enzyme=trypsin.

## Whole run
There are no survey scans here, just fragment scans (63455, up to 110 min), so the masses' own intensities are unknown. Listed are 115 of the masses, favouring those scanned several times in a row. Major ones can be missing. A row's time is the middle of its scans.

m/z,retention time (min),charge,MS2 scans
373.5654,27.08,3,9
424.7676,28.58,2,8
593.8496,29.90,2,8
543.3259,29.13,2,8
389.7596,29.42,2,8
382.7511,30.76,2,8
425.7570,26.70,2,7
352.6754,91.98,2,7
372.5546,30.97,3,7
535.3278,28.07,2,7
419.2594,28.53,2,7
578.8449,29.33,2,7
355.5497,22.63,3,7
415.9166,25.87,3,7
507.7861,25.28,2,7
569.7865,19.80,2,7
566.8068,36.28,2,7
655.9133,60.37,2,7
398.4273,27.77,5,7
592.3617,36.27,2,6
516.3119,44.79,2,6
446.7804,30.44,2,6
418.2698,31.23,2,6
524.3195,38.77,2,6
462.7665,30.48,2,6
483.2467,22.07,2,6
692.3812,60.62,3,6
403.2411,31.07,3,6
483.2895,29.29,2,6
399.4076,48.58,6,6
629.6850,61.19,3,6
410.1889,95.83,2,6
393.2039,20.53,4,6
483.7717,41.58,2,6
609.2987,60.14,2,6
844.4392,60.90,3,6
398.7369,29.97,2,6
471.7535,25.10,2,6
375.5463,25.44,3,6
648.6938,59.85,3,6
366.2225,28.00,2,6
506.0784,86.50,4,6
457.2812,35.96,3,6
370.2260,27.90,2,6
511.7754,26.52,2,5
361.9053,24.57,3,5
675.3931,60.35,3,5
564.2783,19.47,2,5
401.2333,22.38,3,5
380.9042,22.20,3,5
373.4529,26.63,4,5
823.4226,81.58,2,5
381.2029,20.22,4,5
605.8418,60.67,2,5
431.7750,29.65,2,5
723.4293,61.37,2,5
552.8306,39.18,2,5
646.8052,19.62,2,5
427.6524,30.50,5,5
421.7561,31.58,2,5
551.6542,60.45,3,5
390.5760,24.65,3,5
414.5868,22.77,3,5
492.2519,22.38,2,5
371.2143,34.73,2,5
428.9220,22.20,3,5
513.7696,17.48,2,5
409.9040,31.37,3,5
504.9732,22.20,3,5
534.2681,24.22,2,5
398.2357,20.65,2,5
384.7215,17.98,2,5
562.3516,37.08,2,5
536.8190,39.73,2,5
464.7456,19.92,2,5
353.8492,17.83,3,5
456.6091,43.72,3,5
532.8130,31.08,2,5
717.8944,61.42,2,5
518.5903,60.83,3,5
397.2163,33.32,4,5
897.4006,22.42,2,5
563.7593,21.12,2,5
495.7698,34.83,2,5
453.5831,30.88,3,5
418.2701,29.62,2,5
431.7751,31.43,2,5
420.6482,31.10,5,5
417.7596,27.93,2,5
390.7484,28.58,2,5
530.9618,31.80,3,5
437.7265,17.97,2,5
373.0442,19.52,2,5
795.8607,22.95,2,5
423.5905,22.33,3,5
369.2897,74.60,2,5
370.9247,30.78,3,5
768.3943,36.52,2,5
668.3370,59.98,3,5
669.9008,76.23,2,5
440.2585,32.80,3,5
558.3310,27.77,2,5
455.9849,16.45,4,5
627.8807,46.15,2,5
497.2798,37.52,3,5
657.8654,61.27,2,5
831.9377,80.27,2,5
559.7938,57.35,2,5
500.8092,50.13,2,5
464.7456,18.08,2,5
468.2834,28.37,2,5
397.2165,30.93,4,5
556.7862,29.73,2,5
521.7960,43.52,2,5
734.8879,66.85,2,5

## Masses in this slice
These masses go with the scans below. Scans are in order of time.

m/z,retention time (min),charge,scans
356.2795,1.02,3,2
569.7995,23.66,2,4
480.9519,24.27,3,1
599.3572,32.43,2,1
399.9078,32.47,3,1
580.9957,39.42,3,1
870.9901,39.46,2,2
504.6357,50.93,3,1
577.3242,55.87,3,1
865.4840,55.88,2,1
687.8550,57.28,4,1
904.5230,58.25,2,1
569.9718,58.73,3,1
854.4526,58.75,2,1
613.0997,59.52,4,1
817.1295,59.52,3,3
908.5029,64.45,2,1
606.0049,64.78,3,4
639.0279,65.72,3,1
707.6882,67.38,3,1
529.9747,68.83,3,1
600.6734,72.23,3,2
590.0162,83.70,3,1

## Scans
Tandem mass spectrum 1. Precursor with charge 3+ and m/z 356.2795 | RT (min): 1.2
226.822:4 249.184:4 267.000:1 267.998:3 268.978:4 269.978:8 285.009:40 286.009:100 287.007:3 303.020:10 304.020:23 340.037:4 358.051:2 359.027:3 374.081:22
Labelled peaks: none
Candidates: none found

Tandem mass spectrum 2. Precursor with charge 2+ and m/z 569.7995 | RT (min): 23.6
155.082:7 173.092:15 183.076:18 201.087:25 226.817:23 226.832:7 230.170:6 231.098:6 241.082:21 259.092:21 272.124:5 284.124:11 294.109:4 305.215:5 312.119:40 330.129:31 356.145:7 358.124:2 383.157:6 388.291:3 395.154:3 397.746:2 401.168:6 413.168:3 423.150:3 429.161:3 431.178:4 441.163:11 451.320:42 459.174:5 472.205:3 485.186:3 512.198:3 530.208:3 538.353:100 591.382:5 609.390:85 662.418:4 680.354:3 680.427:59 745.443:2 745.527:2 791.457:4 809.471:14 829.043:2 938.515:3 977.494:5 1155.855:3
Labelled peaks: y_1 +K(tmtpro) at 451.320 | y_2 +S at 538.353 | y_3 +A at 609.390 | y_4 +A at 680.427 | y_5 +E at 809.471 | y_6 +E at 938.515 | b_2 +EA at 201.087 | b_3 +E at 330.129 | b_4 +E at 459.174 | b_5 +A at 530.208 | y_3-H2O at 591.382 | y_4-H2O at 662.418 | y_5-H2O at 791.457 | b_2-H2O at 183.076 | b_3-H2O at 312.119 | b_4-H2O at 441.163 | b_5-H2O at 512.198 | a_2 at 173.092 | a_4 at 431.178 | internal EE-CO at 231.098 | internal EE-H2O at 241.082 | internal EE at 259.092 | internal EAA at 272.124 | internal AEEA at 401.168 | tag ion at 305.215
Candidates:
#1 EAEEAASK(tmtpro)	99%

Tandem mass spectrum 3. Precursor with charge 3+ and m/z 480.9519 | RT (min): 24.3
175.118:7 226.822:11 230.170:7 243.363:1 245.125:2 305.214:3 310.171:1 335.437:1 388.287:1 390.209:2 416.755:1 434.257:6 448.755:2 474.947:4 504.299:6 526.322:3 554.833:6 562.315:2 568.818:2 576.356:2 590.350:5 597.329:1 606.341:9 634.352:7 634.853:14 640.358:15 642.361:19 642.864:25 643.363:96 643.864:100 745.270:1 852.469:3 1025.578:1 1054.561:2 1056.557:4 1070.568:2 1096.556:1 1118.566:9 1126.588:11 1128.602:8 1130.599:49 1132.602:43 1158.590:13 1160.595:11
Labelled peaks: y_1 +R at 175.118 | y_4 +GAS at 390.209 | y_7++ +QGK(tmtpro) at 504.299 | b_1 +(tmtpro)-E at 434.257 | b_2 +Q at 562.315 | b_4++ +GK(tmtpro) at 526.322 | b_5++ +G at 554.833 | b_6++ +A at 590.350 | y_2-NH3 at 245.125 | precursor-H2O+++ at 474.947 | tag ion at 305.214
Candidates:
#1 (tmtpro)-EQGK(tmtpro)GASR	90%

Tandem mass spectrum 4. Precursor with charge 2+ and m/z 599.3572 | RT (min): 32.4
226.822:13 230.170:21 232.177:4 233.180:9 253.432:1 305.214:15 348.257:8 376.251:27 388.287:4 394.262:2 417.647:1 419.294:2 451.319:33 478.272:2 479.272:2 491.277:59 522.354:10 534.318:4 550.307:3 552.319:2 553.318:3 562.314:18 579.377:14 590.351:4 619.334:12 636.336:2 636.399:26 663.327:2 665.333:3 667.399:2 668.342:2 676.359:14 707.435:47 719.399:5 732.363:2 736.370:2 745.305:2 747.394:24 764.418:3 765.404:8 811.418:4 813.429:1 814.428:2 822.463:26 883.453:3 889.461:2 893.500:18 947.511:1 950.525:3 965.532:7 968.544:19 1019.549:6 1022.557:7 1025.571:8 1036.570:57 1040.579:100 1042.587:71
Labelled peaks: y_1 +K(tmtpro) at 451.319 | y_2 +A at 522.354 | y_3 +G at 579.377 | y_4 +G at 636.399 | y_5 +A at 707.435 | y_6 +D at 822.463 | b_1 +(tmtpro)-A at 376.251 | b_2 +D at 491.277 | b_3 +A at 562.314 | b_4 +G at 619.334 | b_5 +G at 676.359 | b_6 +A at 747.394 | a_1 at 348.257 | a_3 at 534.318 | a_6 at 719.399 | precursor-H2O++ at 590.351 | tag ion at 305.214
Candidates:
#1 (tmtpro)-ADAGGAK(tmtpro)	99%

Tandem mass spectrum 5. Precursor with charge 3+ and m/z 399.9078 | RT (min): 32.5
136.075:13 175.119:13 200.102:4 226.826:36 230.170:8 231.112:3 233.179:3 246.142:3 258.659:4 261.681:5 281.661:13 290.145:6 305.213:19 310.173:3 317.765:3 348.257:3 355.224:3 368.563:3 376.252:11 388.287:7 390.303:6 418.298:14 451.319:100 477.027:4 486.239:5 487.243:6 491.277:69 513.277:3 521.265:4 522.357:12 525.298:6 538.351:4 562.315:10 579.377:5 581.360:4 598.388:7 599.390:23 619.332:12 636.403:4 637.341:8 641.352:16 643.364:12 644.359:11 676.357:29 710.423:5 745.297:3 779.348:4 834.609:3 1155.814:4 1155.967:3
The same neutral mass as scan 4, in a different charge state and at about the same time. Recurring here: that scan's b_2, b_3, b_4, b_5, y_1, y_2, y_3 and y_4.
Labelled peaks: y_1 +K(tmtpro) at 451.319 | y_2 +A at 522.357 | y_2++ at 261.681 | y_3 +G at 579.377 | y_4 +G at 636.403 | b_1 +(tmtpro)-A at 376.252 | b_2 +D at 491.277 | b_3 +A at 562.315 | b_4 +G at 619.332 | b_5 +G at 676.357 | a_1 at 348.257 | tag ion at 305.213
Candidates:
#1 (tmtpro)-ADAGGAK(tmtpro)	99%

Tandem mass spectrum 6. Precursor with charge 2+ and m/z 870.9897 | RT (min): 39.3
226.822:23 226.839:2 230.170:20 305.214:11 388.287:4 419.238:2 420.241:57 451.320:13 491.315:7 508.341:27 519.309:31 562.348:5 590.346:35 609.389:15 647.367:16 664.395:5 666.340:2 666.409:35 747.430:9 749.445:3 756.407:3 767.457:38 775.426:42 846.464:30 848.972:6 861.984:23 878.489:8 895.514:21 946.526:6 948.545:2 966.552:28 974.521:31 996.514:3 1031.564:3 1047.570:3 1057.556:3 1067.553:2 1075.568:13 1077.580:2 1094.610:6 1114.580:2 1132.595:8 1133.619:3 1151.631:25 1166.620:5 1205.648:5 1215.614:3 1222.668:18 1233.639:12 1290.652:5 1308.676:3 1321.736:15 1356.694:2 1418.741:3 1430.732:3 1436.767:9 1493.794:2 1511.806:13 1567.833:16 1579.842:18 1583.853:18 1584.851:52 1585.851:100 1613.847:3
Labelled peaks: y_1 +K(tmtpro) at 451.320 | y_2 +G at 508.341 | y_3 +T at 609.389 | y_4 +G at 666.409 | y_5 +T at 767.457 | y_6 +Q at 895.514 | y_7 +A at 966.552 | y_8 +Q at 1094.610 | y_9 +G at 1151.631 | y_10 +A at 1222.668 | y_11 +V at 1321.736 | b_1 +(tmtpro)-D at 420.241 | b_2 +V at 519.309 | b_3 +A at 590.346 | b_4 +G at 647.367 | b_5 +Q at 775.426 | b_6 +A at 846.464 | b_7 +Q at 974.521 | b_8 +T at 1075.568 | b_9 +G at 1132.595 | b_10 +T at 1233.639 | b_11 +G at 1290.652 | y_5-H2O at 749.445 | y_6-NH3 at 878.489 | y_7-H2O at 948.545 | y_8-NH3 at 1077.580 | y_9-H2O at 1133.619 | y_10-NH3 at 1205.648 | b_8-H2O at 1057.556 | b_9-H2O at 1114.580 | a_2 at 491.315 | a_3 at 562.348 | a_5 at 747.430 | a_7 at 946.526 | a_8 at 1047.570 | precursor-H2O++ at 861.984 | tag ion at 305.214
Candidates:
#1 (tmtpro)-DVAGQAQTGTGK(tmtpro)	99%

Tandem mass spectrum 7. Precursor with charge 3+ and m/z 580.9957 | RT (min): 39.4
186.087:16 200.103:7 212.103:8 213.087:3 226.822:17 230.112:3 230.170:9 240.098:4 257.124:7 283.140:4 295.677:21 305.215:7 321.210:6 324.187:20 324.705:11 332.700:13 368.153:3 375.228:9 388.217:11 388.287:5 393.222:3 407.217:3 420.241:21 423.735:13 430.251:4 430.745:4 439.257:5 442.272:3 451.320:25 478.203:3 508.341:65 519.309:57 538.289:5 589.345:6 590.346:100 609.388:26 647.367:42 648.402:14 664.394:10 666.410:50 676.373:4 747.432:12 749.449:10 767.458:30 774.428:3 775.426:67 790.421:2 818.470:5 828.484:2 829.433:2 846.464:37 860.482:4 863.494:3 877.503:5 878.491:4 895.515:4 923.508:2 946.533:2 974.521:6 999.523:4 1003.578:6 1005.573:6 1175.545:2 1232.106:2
The same neutral mass as scan 6, at another charge and at about the same time. The peaks in common include that scan's b_6, b_7, y_1, y_2, y_3, y_4, y_5 and y_6.
Labelled peaks: y_1 +K(tmtpro) at 451.320 | y_2 +G at 508.341 | y_3 +T at 609.388 | y_4 +G at 666.410 | y_5 +T at 767.458 | y_6 +Q at 895.515 | b_1 +(tmtpro)-D at 420.241 | b_2 +V at 519.309 | b_3 +A at 590.346 | b_4 +G at 647.367 | b_5 +Q at 775.426 | b_6 +A at 846.464 | b_7 +Q at 974.521 | y_4-H2O at 648.402 | y_4-H2O++ at 324.705 | y_5-H2O at 749.449 | y_5-H2O++ at 375.228 | y_6-H2O at 877.503 | y_6-NH3 at 878.491 | y_6-H2O++ at 439.257 | b_6-NH3 at 829.433 | a_5 at 747.432 | a_6 at 818.470 | a_7 at 946.533 | internal GQ at 186.087 | internal QA at 200.103 | internal QT-H2O at 212.103 | internal QT at 230.112 | internal AGQ at 257.124 | tag ion at 305.215
Candidates:
#1 (tmtpro)-DVAGQAQTGTGK(tmtpro)	99%

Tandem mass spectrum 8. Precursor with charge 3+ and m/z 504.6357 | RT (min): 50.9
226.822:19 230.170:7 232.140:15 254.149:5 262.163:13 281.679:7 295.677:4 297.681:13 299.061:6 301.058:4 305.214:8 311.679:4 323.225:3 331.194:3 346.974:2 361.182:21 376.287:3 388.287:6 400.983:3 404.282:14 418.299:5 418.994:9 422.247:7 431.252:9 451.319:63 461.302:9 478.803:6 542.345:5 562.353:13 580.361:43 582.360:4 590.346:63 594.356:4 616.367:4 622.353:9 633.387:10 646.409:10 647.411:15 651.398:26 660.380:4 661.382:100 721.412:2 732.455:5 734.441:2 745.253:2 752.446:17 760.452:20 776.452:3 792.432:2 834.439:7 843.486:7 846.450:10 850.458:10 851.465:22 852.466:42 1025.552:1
Labelled peaks: y_1 +K(tmtpro) at 451.319 | y_2 +E at 580.361 | y_3 +A at 651.398 | y_4 +T at 752.446 | b_1 +(tmtpro)-V at 404.282 | b_2 +G at 461.302 | b_3 +E at 590.346 | b_4 +A at 661.382 | b_5 +V at 760.452 | y_2-H2O++ at 281.679 | y_3-H2O at 633.387 | y_4-H2O at 734.441 | b_6-H2O at 843.486 | a_1 at 376.287 | a_3 at 562.353 | a_5 at 732.455 | tag ion at 305.214
Candidates:
#1 (tmtpro)-VGEAVTAEK(tmtpro)	99%

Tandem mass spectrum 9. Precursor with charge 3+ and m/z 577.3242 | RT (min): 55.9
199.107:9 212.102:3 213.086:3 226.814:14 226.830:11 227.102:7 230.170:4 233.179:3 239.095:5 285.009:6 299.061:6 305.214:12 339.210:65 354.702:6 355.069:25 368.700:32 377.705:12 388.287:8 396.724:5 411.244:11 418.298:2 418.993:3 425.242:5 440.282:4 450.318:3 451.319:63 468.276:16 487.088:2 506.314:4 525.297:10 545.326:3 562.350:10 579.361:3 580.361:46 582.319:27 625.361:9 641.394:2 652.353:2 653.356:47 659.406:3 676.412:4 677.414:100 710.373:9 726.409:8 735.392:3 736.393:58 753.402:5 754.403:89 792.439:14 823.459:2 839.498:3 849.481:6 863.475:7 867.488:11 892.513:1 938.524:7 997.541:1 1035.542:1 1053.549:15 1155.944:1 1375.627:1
Labelled peaks: y_1 +K(tmtpro) at 451.319 | y_2 +E at 580.361 | y_3 +P at 677.414 | y_3++ at 339.210 | y_4 +D at 792.439 | y_4++ at 396.724 | y_5 +A at 863.475 | b_1 +(tmtpro)-Y at 468.276 | b_2 +G at 525.297 | b_3 +G at 582.319 | b_4 +A at 653.356 | b_5 +T at 754.403 | b_6 +L at 867.488 | b_7 +A at 938.524 | b_8 +D at 1053.549 | y_2-H2O at 562.350 | y_3-H2O at 659.406 | b_5-H2O at 736.393 | b_6-H2O at 849.481 | b_8-H2O at 1035.542 | a_1 at 440.282 | a_4 at 625.361 | a_5 at 726.409 | a_6 at 839.498 | internal PE-CO at 199.107 | internal DP at 213.086 | internal PE at 227.102 | tag ion at 305.214
Candidates:
#1 (tmtpro)-YGGATLADPEK(tmtpro)	99%

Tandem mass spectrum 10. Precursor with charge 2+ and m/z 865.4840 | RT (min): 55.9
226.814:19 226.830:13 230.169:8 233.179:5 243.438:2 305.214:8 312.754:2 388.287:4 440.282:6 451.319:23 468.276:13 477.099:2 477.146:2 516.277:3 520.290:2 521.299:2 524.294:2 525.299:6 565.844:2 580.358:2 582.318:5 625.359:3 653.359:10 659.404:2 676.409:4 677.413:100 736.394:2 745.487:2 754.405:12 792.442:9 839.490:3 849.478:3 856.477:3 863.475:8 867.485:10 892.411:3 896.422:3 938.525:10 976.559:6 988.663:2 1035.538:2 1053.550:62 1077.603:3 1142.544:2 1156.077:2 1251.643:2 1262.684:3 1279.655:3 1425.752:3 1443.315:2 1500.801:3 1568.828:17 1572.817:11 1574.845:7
Same neutral mass as scan 9, in a different charge state and at about the same time. The peaks in common include scan 9's b_6, b_7, b_8, y_1, y_2, y_3, y_4 and y_5.
Labelled peaks: y_1 +K(tmtpro) at 451.319 | y_2 +E at 580.358 | y_3 +P at 677.413 | y_4 +D at 792.442 | y_5 +A at 863.475 | y_6 +L at 976.559 | y_7 +T at 1077.603 | y_10 +GGA at 1262.684 | b_1 +(tmtpro)-Y at 468.276 | b_2 +G at 525.299 | b_3 +G at 582.318 | b_4 +A at 653.359 | b_5 +T at 754.405 | b_6 +L at 867.485 | b_7 +A at 938.525 | b_8 +D at 1053.550 | b_10 +PE at 1279.655 | y_3-H2O at 659.404 | b_5-H2O at 736.394 | b_6-H2O at 849.478 | b_8-H2O at 1035.538 | a_1 at 440.282 | a_4 at 625.359 | a_6 at 839.490 | a_10 at 1251.643 | precursor-H2O++ at 856.477 | tag ion at 305.214
Candidates:
#1 (tmtpro)-YGGATLADPEK(tmtpro)	99%

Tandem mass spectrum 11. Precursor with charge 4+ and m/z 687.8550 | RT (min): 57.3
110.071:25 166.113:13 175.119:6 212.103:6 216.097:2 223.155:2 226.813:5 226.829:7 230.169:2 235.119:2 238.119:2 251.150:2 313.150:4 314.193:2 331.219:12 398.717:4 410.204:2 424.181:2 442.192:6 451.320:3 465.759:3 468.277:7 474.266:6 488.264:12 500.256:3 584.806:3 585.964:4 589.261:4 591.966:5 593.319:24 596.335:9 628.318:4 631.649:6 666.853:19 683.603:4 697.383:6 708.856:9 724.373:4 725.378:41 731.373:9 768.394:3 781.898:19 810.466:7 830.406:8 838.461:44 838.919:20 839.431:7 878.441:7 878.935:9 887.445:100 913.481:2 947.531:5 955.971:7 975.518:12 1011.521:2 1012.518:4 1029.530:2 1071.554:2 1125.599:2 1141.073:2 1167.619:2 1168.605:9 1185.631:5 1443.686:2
Labelled peaks: y_1 +R at 175.119 | y_2 +R at 331.219 | y_2++ at 166.113 | y_8++ at 465.759 | y_11 +PGT at 1185.631 | y_11++ at 593.319 | y_12++ +F at 666.853 | y_13++ +E at 731.373 | y_14++ +T at 781.898 | y_15++ +N at 838.919 | y_16++ +P at 887.445 | y_16+++ at 591.966 | y_17++ +H at 955.971 | y_18++ +L at 1012.518 | y_20++ +QE at 1141.073 | b_1 +(tmtpro)-Y at 468.277 | b_2 +Q at 596.335 | b_3 +E at 725.378 | b_4 +L at 838.461 | b_5 +H at 975.518 | b_5++ at 488.264 | b_9++ at 708.856 | y_2-NH3 at 314.193 | y_4-NH3 at 500.256 | y_5-NH3 at 628.318 | y_8-NH3 at 913.481 | y_10-NH3 at 1071.554 | y_11-H2O at 1167.619 | y_15-NH3++ at 830.406 | y_16-H2O++ at 878.441 | y_16-NH3++ at 878.935 | b_7-H2O at 1168.605 | b_7-H2O++ at 584.806 | a_3 at 697.383 | a_4 at 810.466 | a_5 at 947.531 | precursor-NH3++++ at 683.603 | internal PN at 212.103 | internal NT at 216.097 | internal LH-CO at 223.155 | internal HP at 235.119 | internal LH at 251.150 | internal PNT at 313.150 | internal PNTE at 442.192 | internal PNTEF at 589.261 | imm(H) at 110.071
Candidates:
#1 (tmtpro)-YQELHPNTEFPGTATIQADRR	99%

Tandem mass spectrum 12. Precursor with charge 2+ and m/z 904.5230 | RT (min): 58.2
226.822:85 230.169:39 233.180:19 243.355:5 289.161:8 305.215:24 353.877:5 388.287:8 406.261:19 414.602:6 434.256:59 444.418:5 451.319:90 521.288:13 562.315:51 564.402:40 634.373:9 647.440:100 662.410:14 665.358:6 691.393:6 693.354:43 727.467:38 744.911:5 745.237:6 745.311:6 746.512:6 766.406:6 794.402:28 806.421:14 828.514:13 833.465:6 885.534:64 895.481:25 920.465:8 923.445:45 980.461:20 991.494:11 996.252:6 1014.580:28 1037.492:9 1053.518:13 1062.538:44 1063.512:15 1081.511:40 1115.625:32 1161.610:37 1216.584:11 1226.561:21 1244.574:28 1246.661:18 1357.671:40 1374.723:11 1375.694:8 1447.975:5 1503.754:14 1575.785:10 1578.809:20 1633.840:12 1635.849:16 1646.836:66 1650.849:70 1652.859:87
Labelled peaks: y_1 +K(tmtpro) at 451.319 | y_3 +PV at 647.440 | y_4 +V at 746.512 | b_1 +(tmtpro)-T at 406.261 | b_2 +D at 521.288 | b_3 +L at 634.373 | b_4 +G at 691.393 | b_5 +D at 806.421 | b_6 +N at 920.465 | b_7 +A at 991.494 | b_8 +A at 1062.538 | b_9 +V at 1161.610 | tag ion at 305.215
Candidates:
#1 (tmtpro)-TDLGDNAAVPVK(tmtpro)	99%
Probably mixed in: (tmtpro)-EQMTEGTYLK(tmtpro) [z=2] - b_2 at 562.315 | y_2 at 564.402 | b_3 at 693.354 | y_3 at 727.467 | b_4 at 794.402 | y_4 at 828.514 | y_5 at 885.534 | b_5 at 923.445 | b_6 at 980.461 | y_6 at 1014.580 | b_7 at 1081.511 | y_7 at 1115.625 | b_8 at 1244.574 | y_8 at 1246.661 | b_9 at 1357.671 | y_9 at 1374.723

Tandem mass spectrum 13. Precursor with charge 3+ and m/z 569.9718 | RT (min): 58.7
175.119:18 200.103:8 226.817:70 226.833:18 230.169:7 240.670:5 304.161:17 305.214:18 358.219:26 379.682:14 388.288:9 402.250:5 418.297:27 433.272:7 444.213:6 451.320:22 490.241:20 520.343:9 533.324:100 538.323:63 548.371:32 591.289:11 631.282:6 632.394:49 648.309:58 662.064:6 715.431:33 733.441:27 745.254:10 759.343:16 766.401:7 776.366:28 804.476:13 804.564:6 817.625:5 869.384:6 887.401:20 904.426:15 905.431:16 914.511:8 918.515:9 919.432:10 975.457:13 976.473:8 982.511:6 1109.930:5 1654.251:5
Labelled peaks: y_1 +R at 175.119 | y_2 +E at 304.161 | y_3 +W at 490.241 | y_4 +T at 591.289 | y_5 +G at 648.309 | y_6 +Q at 776.366 | y_7 +Q at 904.426 | y_8 +A at 975.457 | b_1 +(tmtpro)-I at 418.297 | b_2 +D at 533.324 | b_3 +V at 632.394 | b_4 +T at 733.441 | b_5 +A at 804.476 | y_5-NH3 at 631.282 | y_6-NH3 at 759.343 | y_6-H2O++ at 379.682 | y_7-NH3 at 887.401 | b_4-H2O at 715.431 | internal AQ at 200.103 | tag ion at 305.214 | y_7 M+1 at 905.431
Candidates:
#1 (tmtpro)-IDVTAQQGTWER	99%

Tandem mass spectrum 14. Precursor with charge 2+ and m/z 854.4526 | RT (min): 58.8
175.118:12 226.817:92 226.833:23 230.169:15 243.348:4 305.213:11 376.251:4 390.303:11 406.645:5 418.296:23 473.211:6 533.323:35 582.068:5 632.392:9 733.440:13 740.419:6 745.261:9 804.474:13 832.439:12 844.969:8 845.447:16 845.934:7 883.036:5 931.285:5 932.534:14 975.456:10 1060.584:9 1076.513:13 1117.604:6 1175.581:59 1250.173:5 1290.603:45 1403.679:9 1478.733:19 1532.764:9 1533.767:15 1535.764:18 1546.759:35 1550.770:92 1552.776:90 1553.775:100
Same neutral mass as scan 13, in a different charge state and at about the same time. Recurring here: scan 13's b_1, b_2, b_3, b_4, b_5, y_1 and y_8.
Labelled peaks: y_1 +R at 175.118 | y_8 at 975.456 | y_9 +T at 1076.513 | y_10 +V at 1175.581 | y_11 +D at 1290.603 | b_1 +(tmtpro)-I at 418.296 | b_2 +D at 533.323 | b_3 +V at 632.392 | b_4 +T at 733.440 | b_5 +A at 804.474 | b_6 +Q at 932.534 | b_7 +Q at 1060.584 | b_8 +G at 1117.604 | b_11 +TWE at 1533.767 | y_3-NH3 at 473.211 | a_1 at 390.303 | precursor-H2O++ at 845.447 | precursor-NH3++ at 845.934 | tag ion at 305.213
Candidates:
#1 (tmtpro)-IDVTAQQGTWER	99%

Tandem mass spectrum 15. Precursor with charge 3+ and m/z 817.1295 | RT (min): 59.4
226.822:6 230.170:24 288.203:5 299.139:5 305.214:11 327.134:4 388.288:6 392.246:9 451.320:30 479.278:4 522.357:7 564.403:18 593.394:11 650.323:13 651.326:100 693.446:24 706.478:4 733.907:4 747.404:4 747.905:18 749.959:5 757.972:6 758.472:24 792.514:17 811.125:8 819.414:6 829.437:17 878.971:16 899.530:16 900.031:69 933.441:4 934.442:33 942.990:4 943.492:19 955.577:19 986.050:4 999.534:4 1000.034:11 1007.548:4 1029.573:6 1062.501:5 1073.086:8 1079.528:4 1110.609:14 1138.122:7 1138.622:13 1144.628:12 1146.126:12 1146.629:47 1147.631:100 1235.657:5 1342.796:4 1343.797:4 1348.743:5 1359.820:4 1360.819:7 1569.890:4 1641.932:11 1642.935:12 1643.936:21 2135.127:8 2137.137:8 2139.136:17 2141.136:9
Labelled peaks: y_1 +K(tmtpro) at 451.320 | y_2 +L at 564.403 | y_3 +E at 693.446 | y_4 +V at 792.514 | y_5 +Y at 955.577 | y_7++ +QK(tmtpro) at 758.472 | y_10++ +PAD at 900.031 | y_12++ +GD at 986.050 | y_13++ +S at 1029.573 | b_1 +(tmtpro)-S at 392.246 | b_2 +S at 479.278 | b_4 +GD at 651.326 | b_6 +PA at 819.414 | b_7 +D at 934.442 | b_8 +Q at 1062.501 | b_9++ +K(tmtpro) at 747.905 | b_10++ +Y at 829.437 | b_11++ +V at 878.971 | b_12++ +E at 943.492 | b_13++ +L at 1000.034 | y_7-NH3++ at 749.959 | precursor-H2O+++ at 811.125 | internal PADQK(tmtpro)Y at 1007.548 | tag ion at 305.214
Candidates:
#1 (tmtpro)-SSGDPADQK(tmtpro)YVELK(tmtpro)	99%

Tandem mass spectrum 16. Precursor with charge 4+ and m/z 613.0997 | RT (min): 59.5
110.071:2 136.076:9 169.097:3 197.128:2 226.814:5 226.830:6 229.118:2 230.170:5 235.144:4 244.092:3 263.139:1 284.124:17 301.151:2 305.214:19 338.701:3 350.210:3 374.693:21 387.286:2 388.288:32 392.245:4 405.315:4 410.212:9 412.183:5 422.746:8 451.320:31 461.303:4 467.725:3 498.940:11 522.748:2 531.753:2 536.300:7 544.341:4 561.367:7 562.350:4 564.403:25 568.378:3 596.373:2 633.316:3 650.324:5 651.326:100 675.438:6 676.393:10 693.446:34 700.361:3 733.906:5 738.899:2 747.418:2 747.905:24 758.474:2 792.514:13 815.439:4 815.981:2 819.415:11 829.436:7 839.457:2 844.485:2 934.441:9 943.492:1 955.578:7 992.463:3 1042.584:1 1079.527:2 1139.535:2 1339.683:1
Same neutral mass as scan 15, in a different charge state and at about the same time. Recurring here: scan 15's b_10++, b_12++, y_1, y_2, y_3, y_4, y_5 and y_7++.
Labelled peaks: y_1 +K(tmtpro) at 451.320 | y_2 +L at 564.403 | y_3 +E at 693.446 | y_4 +V at 792.514 | y_5 +Y at 955.578 | y_7++ +QK(tmtpro) at 758.474 | y_8++ +D at 815.981 | b_1 +(tmtpro)-S at 392.245 | b_3 +SG at 536.300 | b_4 +D at 651.326 | b_6 +PA at 819.415 | b_7 +D at 934.441 | b_9++ +QK(tmtpro) at 747.905 | b_10++ +Y at 829.436 | b_12++ +VE at 943.492 | y_3-H2O at 675.438 | b_4-H2O at 633.316 | b_9-H2O++ at 738.899 | internal PA at 169.097 | internal VE at 229.118 | internal YV-CO at 235.144 | internal DQ at 244.092 | internal YV at 263.139 | internal DPA at 284.124 | internal PADQ at 412.183 | internal QK(tmtpro) at 561.367 | internal K(tmtpro)Y-CO at 568.378 | internal K(tmtpro)Y at 596.373 | internal DQK(tmtpro) at 676.393 | internal DQK(tmtpro)Y at 839.457 | internal PADQK(tmtpro) at 844.485 | imm(Y) at 136.076 | tag ion at 305.214
Candidates:
#1 (tmtpro)-SSGDPADQK(tmtpro)YVELK(tmtpro)	99%
Probably mixed in: (tmtpro)-GVTHFYEPLDAER [z=3] - b_2 at 461.303 | b_3 at 562.350 | y_6 at 700.361 | y_8 at 992.463 | y_9 at 1139.535

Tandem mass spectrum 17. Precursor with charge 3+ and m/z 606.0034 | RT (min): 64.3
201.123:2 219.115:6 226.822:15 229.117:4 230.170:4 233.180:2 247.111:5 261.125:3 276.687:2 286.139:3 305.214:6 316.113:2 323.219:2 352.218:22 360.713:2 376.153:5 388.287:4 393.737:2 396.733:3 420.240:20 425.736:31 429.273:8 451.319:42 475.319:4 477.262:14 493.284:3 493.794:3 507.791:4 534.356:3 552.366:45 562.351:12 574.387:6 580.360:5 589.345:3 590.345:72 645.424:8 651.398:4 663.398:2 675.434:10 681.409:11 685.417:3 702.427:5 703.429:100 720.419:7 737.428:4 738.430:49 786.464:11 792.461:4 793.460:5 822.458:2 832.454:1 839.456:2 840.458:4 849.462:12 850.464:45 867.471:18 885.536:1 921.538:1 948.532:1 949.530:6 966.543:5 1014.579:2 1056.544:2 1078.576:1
Labelled peaks: y_1 +K(tmtpro) at 451.319 | y_2 +T at 552.366 | y_2++ at 276.687 | y_3 +E at 681.409 | y_4 +G at 738.430 | y_5 +E at 867.471 | y_6 +V at 966.543 | b_1 +(tmtpro)-N(deam) at 420.240 | b_2 +G at 477.262 | b_3 +L at 590.345 | b_4 +L at 703.429 | b_5 +M(ox) at 850.464 | b_6 +V at 949.530 | b_7 +E at 1078.576 | y_2-H2O at 534.356 | y_3-H2O at 663.398 | y_4-H2O at 720.419 | y_4-H2O++ at 360.713 | y_5-H2O at 849.462 | y_6-H2O at 948.532 | b_4-H2O at 685.417 | b_5-CH4SO at 786.464 | b_5-H2O at 832.454 | b_6-CH4SO at 885.536 | b_7-CH4SO at 1014.579 | a_3 at 562.351 | a_4 at 675.434 | a_6 at 921.538 | internal VE-CO at 201.123 | internal M(ox)V-CO at 219.115 | internal VE at 229.117 | internal M(ox)V at 247.111 | internal LM(ox) at 261.125 | internal VEG at 286.139 | internal EGE at 316.113 | internal M(ox)VE at 376.153 | tag ion at 305.214
Candidates:
#1 (tmtpro)-N(deam)GLLM(ox)VEGETK(tmtpro)	99%

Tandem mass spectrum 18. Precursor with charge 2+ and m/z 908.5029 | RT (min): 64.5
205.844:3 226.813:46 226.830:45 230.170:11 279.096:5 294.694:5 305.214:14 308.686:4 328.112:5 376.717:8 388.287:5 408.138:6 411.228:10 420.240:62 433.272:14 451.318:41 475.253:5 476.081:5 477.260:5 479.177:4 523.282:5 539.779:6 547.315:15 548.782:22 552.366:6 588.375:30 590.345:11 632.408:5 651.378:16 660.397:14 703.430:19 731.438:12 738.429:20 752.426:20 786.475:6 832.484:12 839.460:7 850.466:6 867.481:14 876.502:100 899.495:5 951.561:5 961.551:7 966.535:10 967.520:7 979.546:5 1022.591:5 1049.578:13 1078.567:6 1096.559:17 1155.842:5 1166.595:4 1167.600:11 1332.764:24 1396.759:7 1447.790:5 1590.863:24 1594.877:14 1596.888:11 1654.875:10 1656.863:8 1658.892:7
Same neutral mass as scan 17, in a different charge state and at about the same time. The peaks in common include scan 17's b_4, b_5, b_7, y_1, y_2, y_4, y_5 and y_6.
Labelled peaks: y_1 +K(tmtpro) at 451.318 | y_2 +T at 552.366 | y_4 +GE at 738.429 | y_5 +E at 867.481 | y_6 +V at 966.535 | y_10 at 1396.759 | b_1 +(tmtpro)-N(deam) at 420.240 | b_2 +G at 477.260 | b_3 +L at 590.345 | b_4 +L at 703.430 | b_5 +M(ox) at 850.466 | b_7 +VE at 1078.567 | y_6-NH3++ at 475.253 | y_7-CH4SO at 1049.578 | y_7-NH3 at 1096.559 | y_7-NH3++ at 548.782 | y_10-CH4SO at 1332.764 | precursor-CH4SO++ at 876.502 | precursor-H2O++ at 899.495 | tag ion at 305.214
Candidates:
#1 (tmtpro)-N(deam)GLLM(ox)VEGETK(tmtpro)	99%

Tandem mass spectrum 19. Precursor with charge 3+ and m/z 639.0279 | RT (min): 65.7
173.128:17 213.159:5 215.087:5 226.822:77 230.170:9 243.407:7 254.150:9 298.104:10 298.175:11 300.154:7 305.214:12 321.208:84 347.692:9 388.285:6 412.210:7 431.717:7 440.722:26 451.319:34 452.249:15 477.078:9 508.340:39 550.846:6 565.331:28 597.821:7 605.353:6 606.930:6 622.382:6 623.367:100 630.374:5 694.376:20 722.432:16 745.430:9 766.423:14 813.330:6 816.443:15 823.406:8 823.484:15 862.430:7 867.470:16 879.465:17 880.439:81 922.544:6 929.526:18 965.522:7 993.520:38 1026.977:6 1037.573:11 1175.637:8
Labelled peaks: y_1 +K(tmtpro) at 451.319 | y_2 +G at 508.340 | y_3 +N(deam) at 623.367 | y_4 +V at 722.432 | y_5 +T at 823.484 | y_6 +V at 922.544 | b_1 +(tmtpro)-M(ox) at 452.249 | b_2 +I at 565.331 | b_3 +E at 694.376 | b_5 +EG at 880.439 | b_6 +L at 993.520 | y_3-H2O at 605.353 | b_3-CH4SO at 630.374 | b_5-CH4SO at 816.443 | b_5-H2O at 862.430 | b_6-CH4SO at 929.526 | b_8-H2O at 1175.637 | a_6 at 965.522 | internal LV at 213.159 | internal EGL at 300.154 | tag ion at 305.214
Candidates:
#1 (tmtpro)-M(ox)IEEGLVTVN(deam)GK(tmtpro)	98%

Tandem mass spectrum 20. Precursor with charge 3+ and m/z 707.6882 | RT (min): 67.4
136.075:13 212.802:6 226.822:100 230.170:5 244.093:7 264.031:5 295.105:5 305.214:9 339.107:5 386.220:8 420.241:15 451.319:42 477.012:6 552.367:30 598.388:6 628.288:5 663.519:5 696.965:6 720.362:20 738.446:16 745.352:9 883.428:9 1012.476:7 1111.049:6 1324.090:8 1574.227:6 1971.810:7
Labelled peaks: y_1 +K(tmtpro) at 451.319 | y_2 +T at 552.367 | y_3 +W at 738.446 | b_1 +(tmtpro)-D at 420.241 | b_3 +WN at 720.362 | b_4 +Y at 883.428 | b_5 +E at 1012.476 | internal EN at 244.093 | imm(Y) at 136.075 | tag ion at 305.214
Candidates:
#1 (tmtpro)-DWNYENEQWTK(tmtpro)	99%

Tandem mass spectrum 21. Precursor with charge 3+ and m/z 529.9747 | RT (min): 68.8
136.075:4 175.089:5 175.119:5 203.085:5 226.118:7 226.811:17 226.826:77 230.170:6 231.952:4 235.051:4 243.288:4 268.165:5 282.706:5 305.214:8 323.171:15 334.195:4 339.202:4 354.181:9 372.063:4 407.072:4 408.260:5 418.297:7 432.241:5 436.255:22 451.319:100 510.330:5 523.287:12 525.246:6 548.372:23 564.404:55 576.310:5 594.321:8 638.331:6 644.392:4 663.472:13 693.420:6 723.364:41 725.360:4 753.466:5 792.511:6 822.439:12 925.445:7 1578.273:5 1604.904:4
Labelled peaks: y_1 +K(tmtpro) at 451.319 | y_2 +L at 564.404 | y_2++ at 282.706 | y_3 +V at 663.472 | y_4 +E at 792.511 | y_10++ at 693.420 | b_2 +MA at 203.085 | b_5 +PPQ at 525.246 | b_6 +I at 638.331 | b_7 +S at 725.360 | b_9 +AE at 925.445 | a_2 at 175.089 | internal PPQ at 323.171 | internal PQI at 339.202 | internal PPQI at 436.255 | internal PPQIS at 523.287 | internal PPQISA at 594.321 | tag ion at 305.214
Candidates:
#1 MAPPQISAEVLK(tmtpro)	99%

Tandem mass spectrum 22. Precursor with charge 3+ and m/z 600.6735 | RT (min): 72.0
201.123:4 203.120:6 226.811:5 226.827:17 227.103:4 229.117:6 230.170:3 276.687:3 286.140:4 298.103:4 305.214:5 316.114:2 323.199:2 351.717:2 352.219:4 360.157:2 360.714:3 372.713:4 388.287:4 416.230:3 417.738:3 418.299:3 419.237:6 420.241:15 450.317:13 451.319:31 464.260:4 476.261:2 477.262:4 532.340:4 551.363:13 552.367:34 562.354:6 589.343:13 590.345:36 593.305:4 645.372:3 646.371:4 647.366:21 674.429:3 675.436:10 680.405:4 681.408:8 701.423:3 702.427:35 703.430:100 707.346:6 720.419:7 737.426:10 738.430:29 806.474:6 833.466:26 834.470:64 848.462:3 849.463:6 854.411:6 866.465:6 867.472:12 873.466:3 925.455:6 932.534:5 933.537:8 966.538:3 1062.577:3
Against scan 17, the neutral mass is about 15.99 Da lighter. Recurring here: that scan's b_4, y_1, y_2, y_2++, y_3, y_4, y_5 and y_6. Shifted by that mass: scan 17's b_5 to 834.470, b_6 to 933.537, b_7 to 1062.577.
Labelled peaks: y_1 +K(tmtpro) at 451.319 | y_2 +T at 552.367 | y_2++ at 276.687 | y_3 +E at 681.408 | y_4 +G at 738.430 | y_5 +E at 867.472 | y_6 +V at 966.538 | b_1 +(tmtpro)-N(deam) at 420.241 | b_2 +G at 477.262 | b_3 +L at 590.345 | b_4 +L at 703.430 | b_5 +M at 834.470 | b_6 +V at 933.537 | b_7 +E at 1062.577 | y_4-H2O at 720.419 | y_4-H2O++ at 360.714 | y_5-H2O at 849.463 | a_3 at 562.354 | a_4 at 675.436 | a_5 at 806.474 | internal VE-CO at 201.123 | internal VE at 229.117 | internal VEG at 286.140 | internal EGE-H2O at 298.103 | internal EGE at 316.114 | internal MVE at 360.157 | tag ion at 305.214
Candidates:
#1 (tmtpro)-N(deam)GLLMVEGETK(tmtpro)	99%

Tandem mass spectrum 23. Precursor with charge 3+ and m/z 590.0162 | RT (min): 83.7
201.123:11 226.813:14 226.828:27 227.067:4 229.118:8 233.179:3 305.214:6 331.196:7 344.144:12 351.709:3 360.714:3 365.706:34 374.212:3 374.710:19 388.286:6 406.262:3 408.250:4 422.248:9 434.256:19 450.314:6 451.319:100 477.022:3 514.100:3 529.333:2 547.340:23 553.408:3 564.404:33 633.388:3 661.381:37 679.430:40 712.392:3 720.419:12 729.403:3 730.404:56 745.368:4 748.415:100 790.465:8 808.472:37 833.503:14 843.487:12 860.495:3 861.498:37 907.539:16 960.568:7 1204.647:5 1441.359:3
Labelled peaks: y_1 +K(tmtpro) at 451.319 | y_2 +L at 564.404 | y_3 +D at 679.430 | y_4 +E at 808.472 | y_5 +V at 907.539 | b_1 +(tmtpro)-E at 434.256 | b_2 +L at 547.340 | b_3 +N at 661.381 | b_4 +S at 748.415 | b_5 +I at 861.498 | b_6 +V at 960.568 | b_8 +ED at 1204.647 | y_4-H2O at 790.465 | b_2-H2O at 529.333 | b_4-H2O at 730.404 | b_5-H2O at 843.487 | a_1 at 406.262 | a_3 at 633.388 | a_4 at 720.419 | a_5 at 833.503 | internal SI at 201.123 | internal VE at 229.118 | internal VED at 344.144 | tag ion at 305.214
Candidates:
#1 (tmtpro)-ELNSIVEDLK(tmtpro)	99%

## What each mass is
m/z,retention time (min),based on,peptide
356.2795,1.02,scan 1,no label
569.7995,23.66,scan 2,EAEEAASK(tmtpro)
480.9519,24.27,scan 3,(tmtpro)-EQGK(tmtpro)GASR
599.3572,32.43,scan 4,(tmtpro)-ADAGGAK(tmtpro)
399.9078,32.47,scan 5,(tmtpro)-ADAGGAK(tmtpro)
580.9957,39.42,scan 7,(tmtpro)-DVAGQAQTGTGK(tmtpro)
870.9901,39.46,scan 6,(tmtpro)-DVAGQAQTGTGK(tmtpro)
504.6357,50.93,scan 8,(tmtpro)-VGEAVTAEK(tmtpro)
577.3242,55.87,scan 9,(tmtpro)-YGGATLADPEK(tmtpro)
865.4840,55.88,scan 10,(tmtpro)-YGGATLADPEK(tmtpro)
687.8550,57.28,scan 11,(tmtpro)-YQELHPNTEFPGTATIQADRR
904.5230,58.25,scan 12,(tmtpro)-TDLGDNAAVPVK(tmtpro)
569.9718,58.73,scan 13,(tmtpro)-IDVTAQQGTWER
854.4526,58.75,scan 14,(tmtpro)-IDVTAQQGTWER
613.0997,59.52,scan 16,(tmtpro)-SSGDPADQK(tmtpro)YVELK(tmtpro)
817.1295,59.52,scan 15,(tmtpro)-SSGDPADQK(tmtpro)YVELK(tmtpro)
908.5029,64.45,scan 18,(tmtpro)-N(deam)GLLM(ox)VEGETK(tmtpro)
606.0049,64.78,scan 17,(tmtpro)-N(deam)GLLM(ox)VEGETK(tmtpro)
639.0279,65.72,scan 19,(tmtpro)-M(ox)IEEGLVTVN(deam)GK(tmtpro)
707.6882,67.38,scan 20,(tmtpro)-DWNYENEQWTK(tmtpro)
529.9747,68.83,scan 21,MAPPQISAEVLK(tmtpro)
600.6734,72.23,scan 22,(tmtpro)-N(deam)GLLMVEGETK(tmtpro)
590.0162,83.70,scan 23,(tmtpro)-ELNSIVEDLK(tmtpro)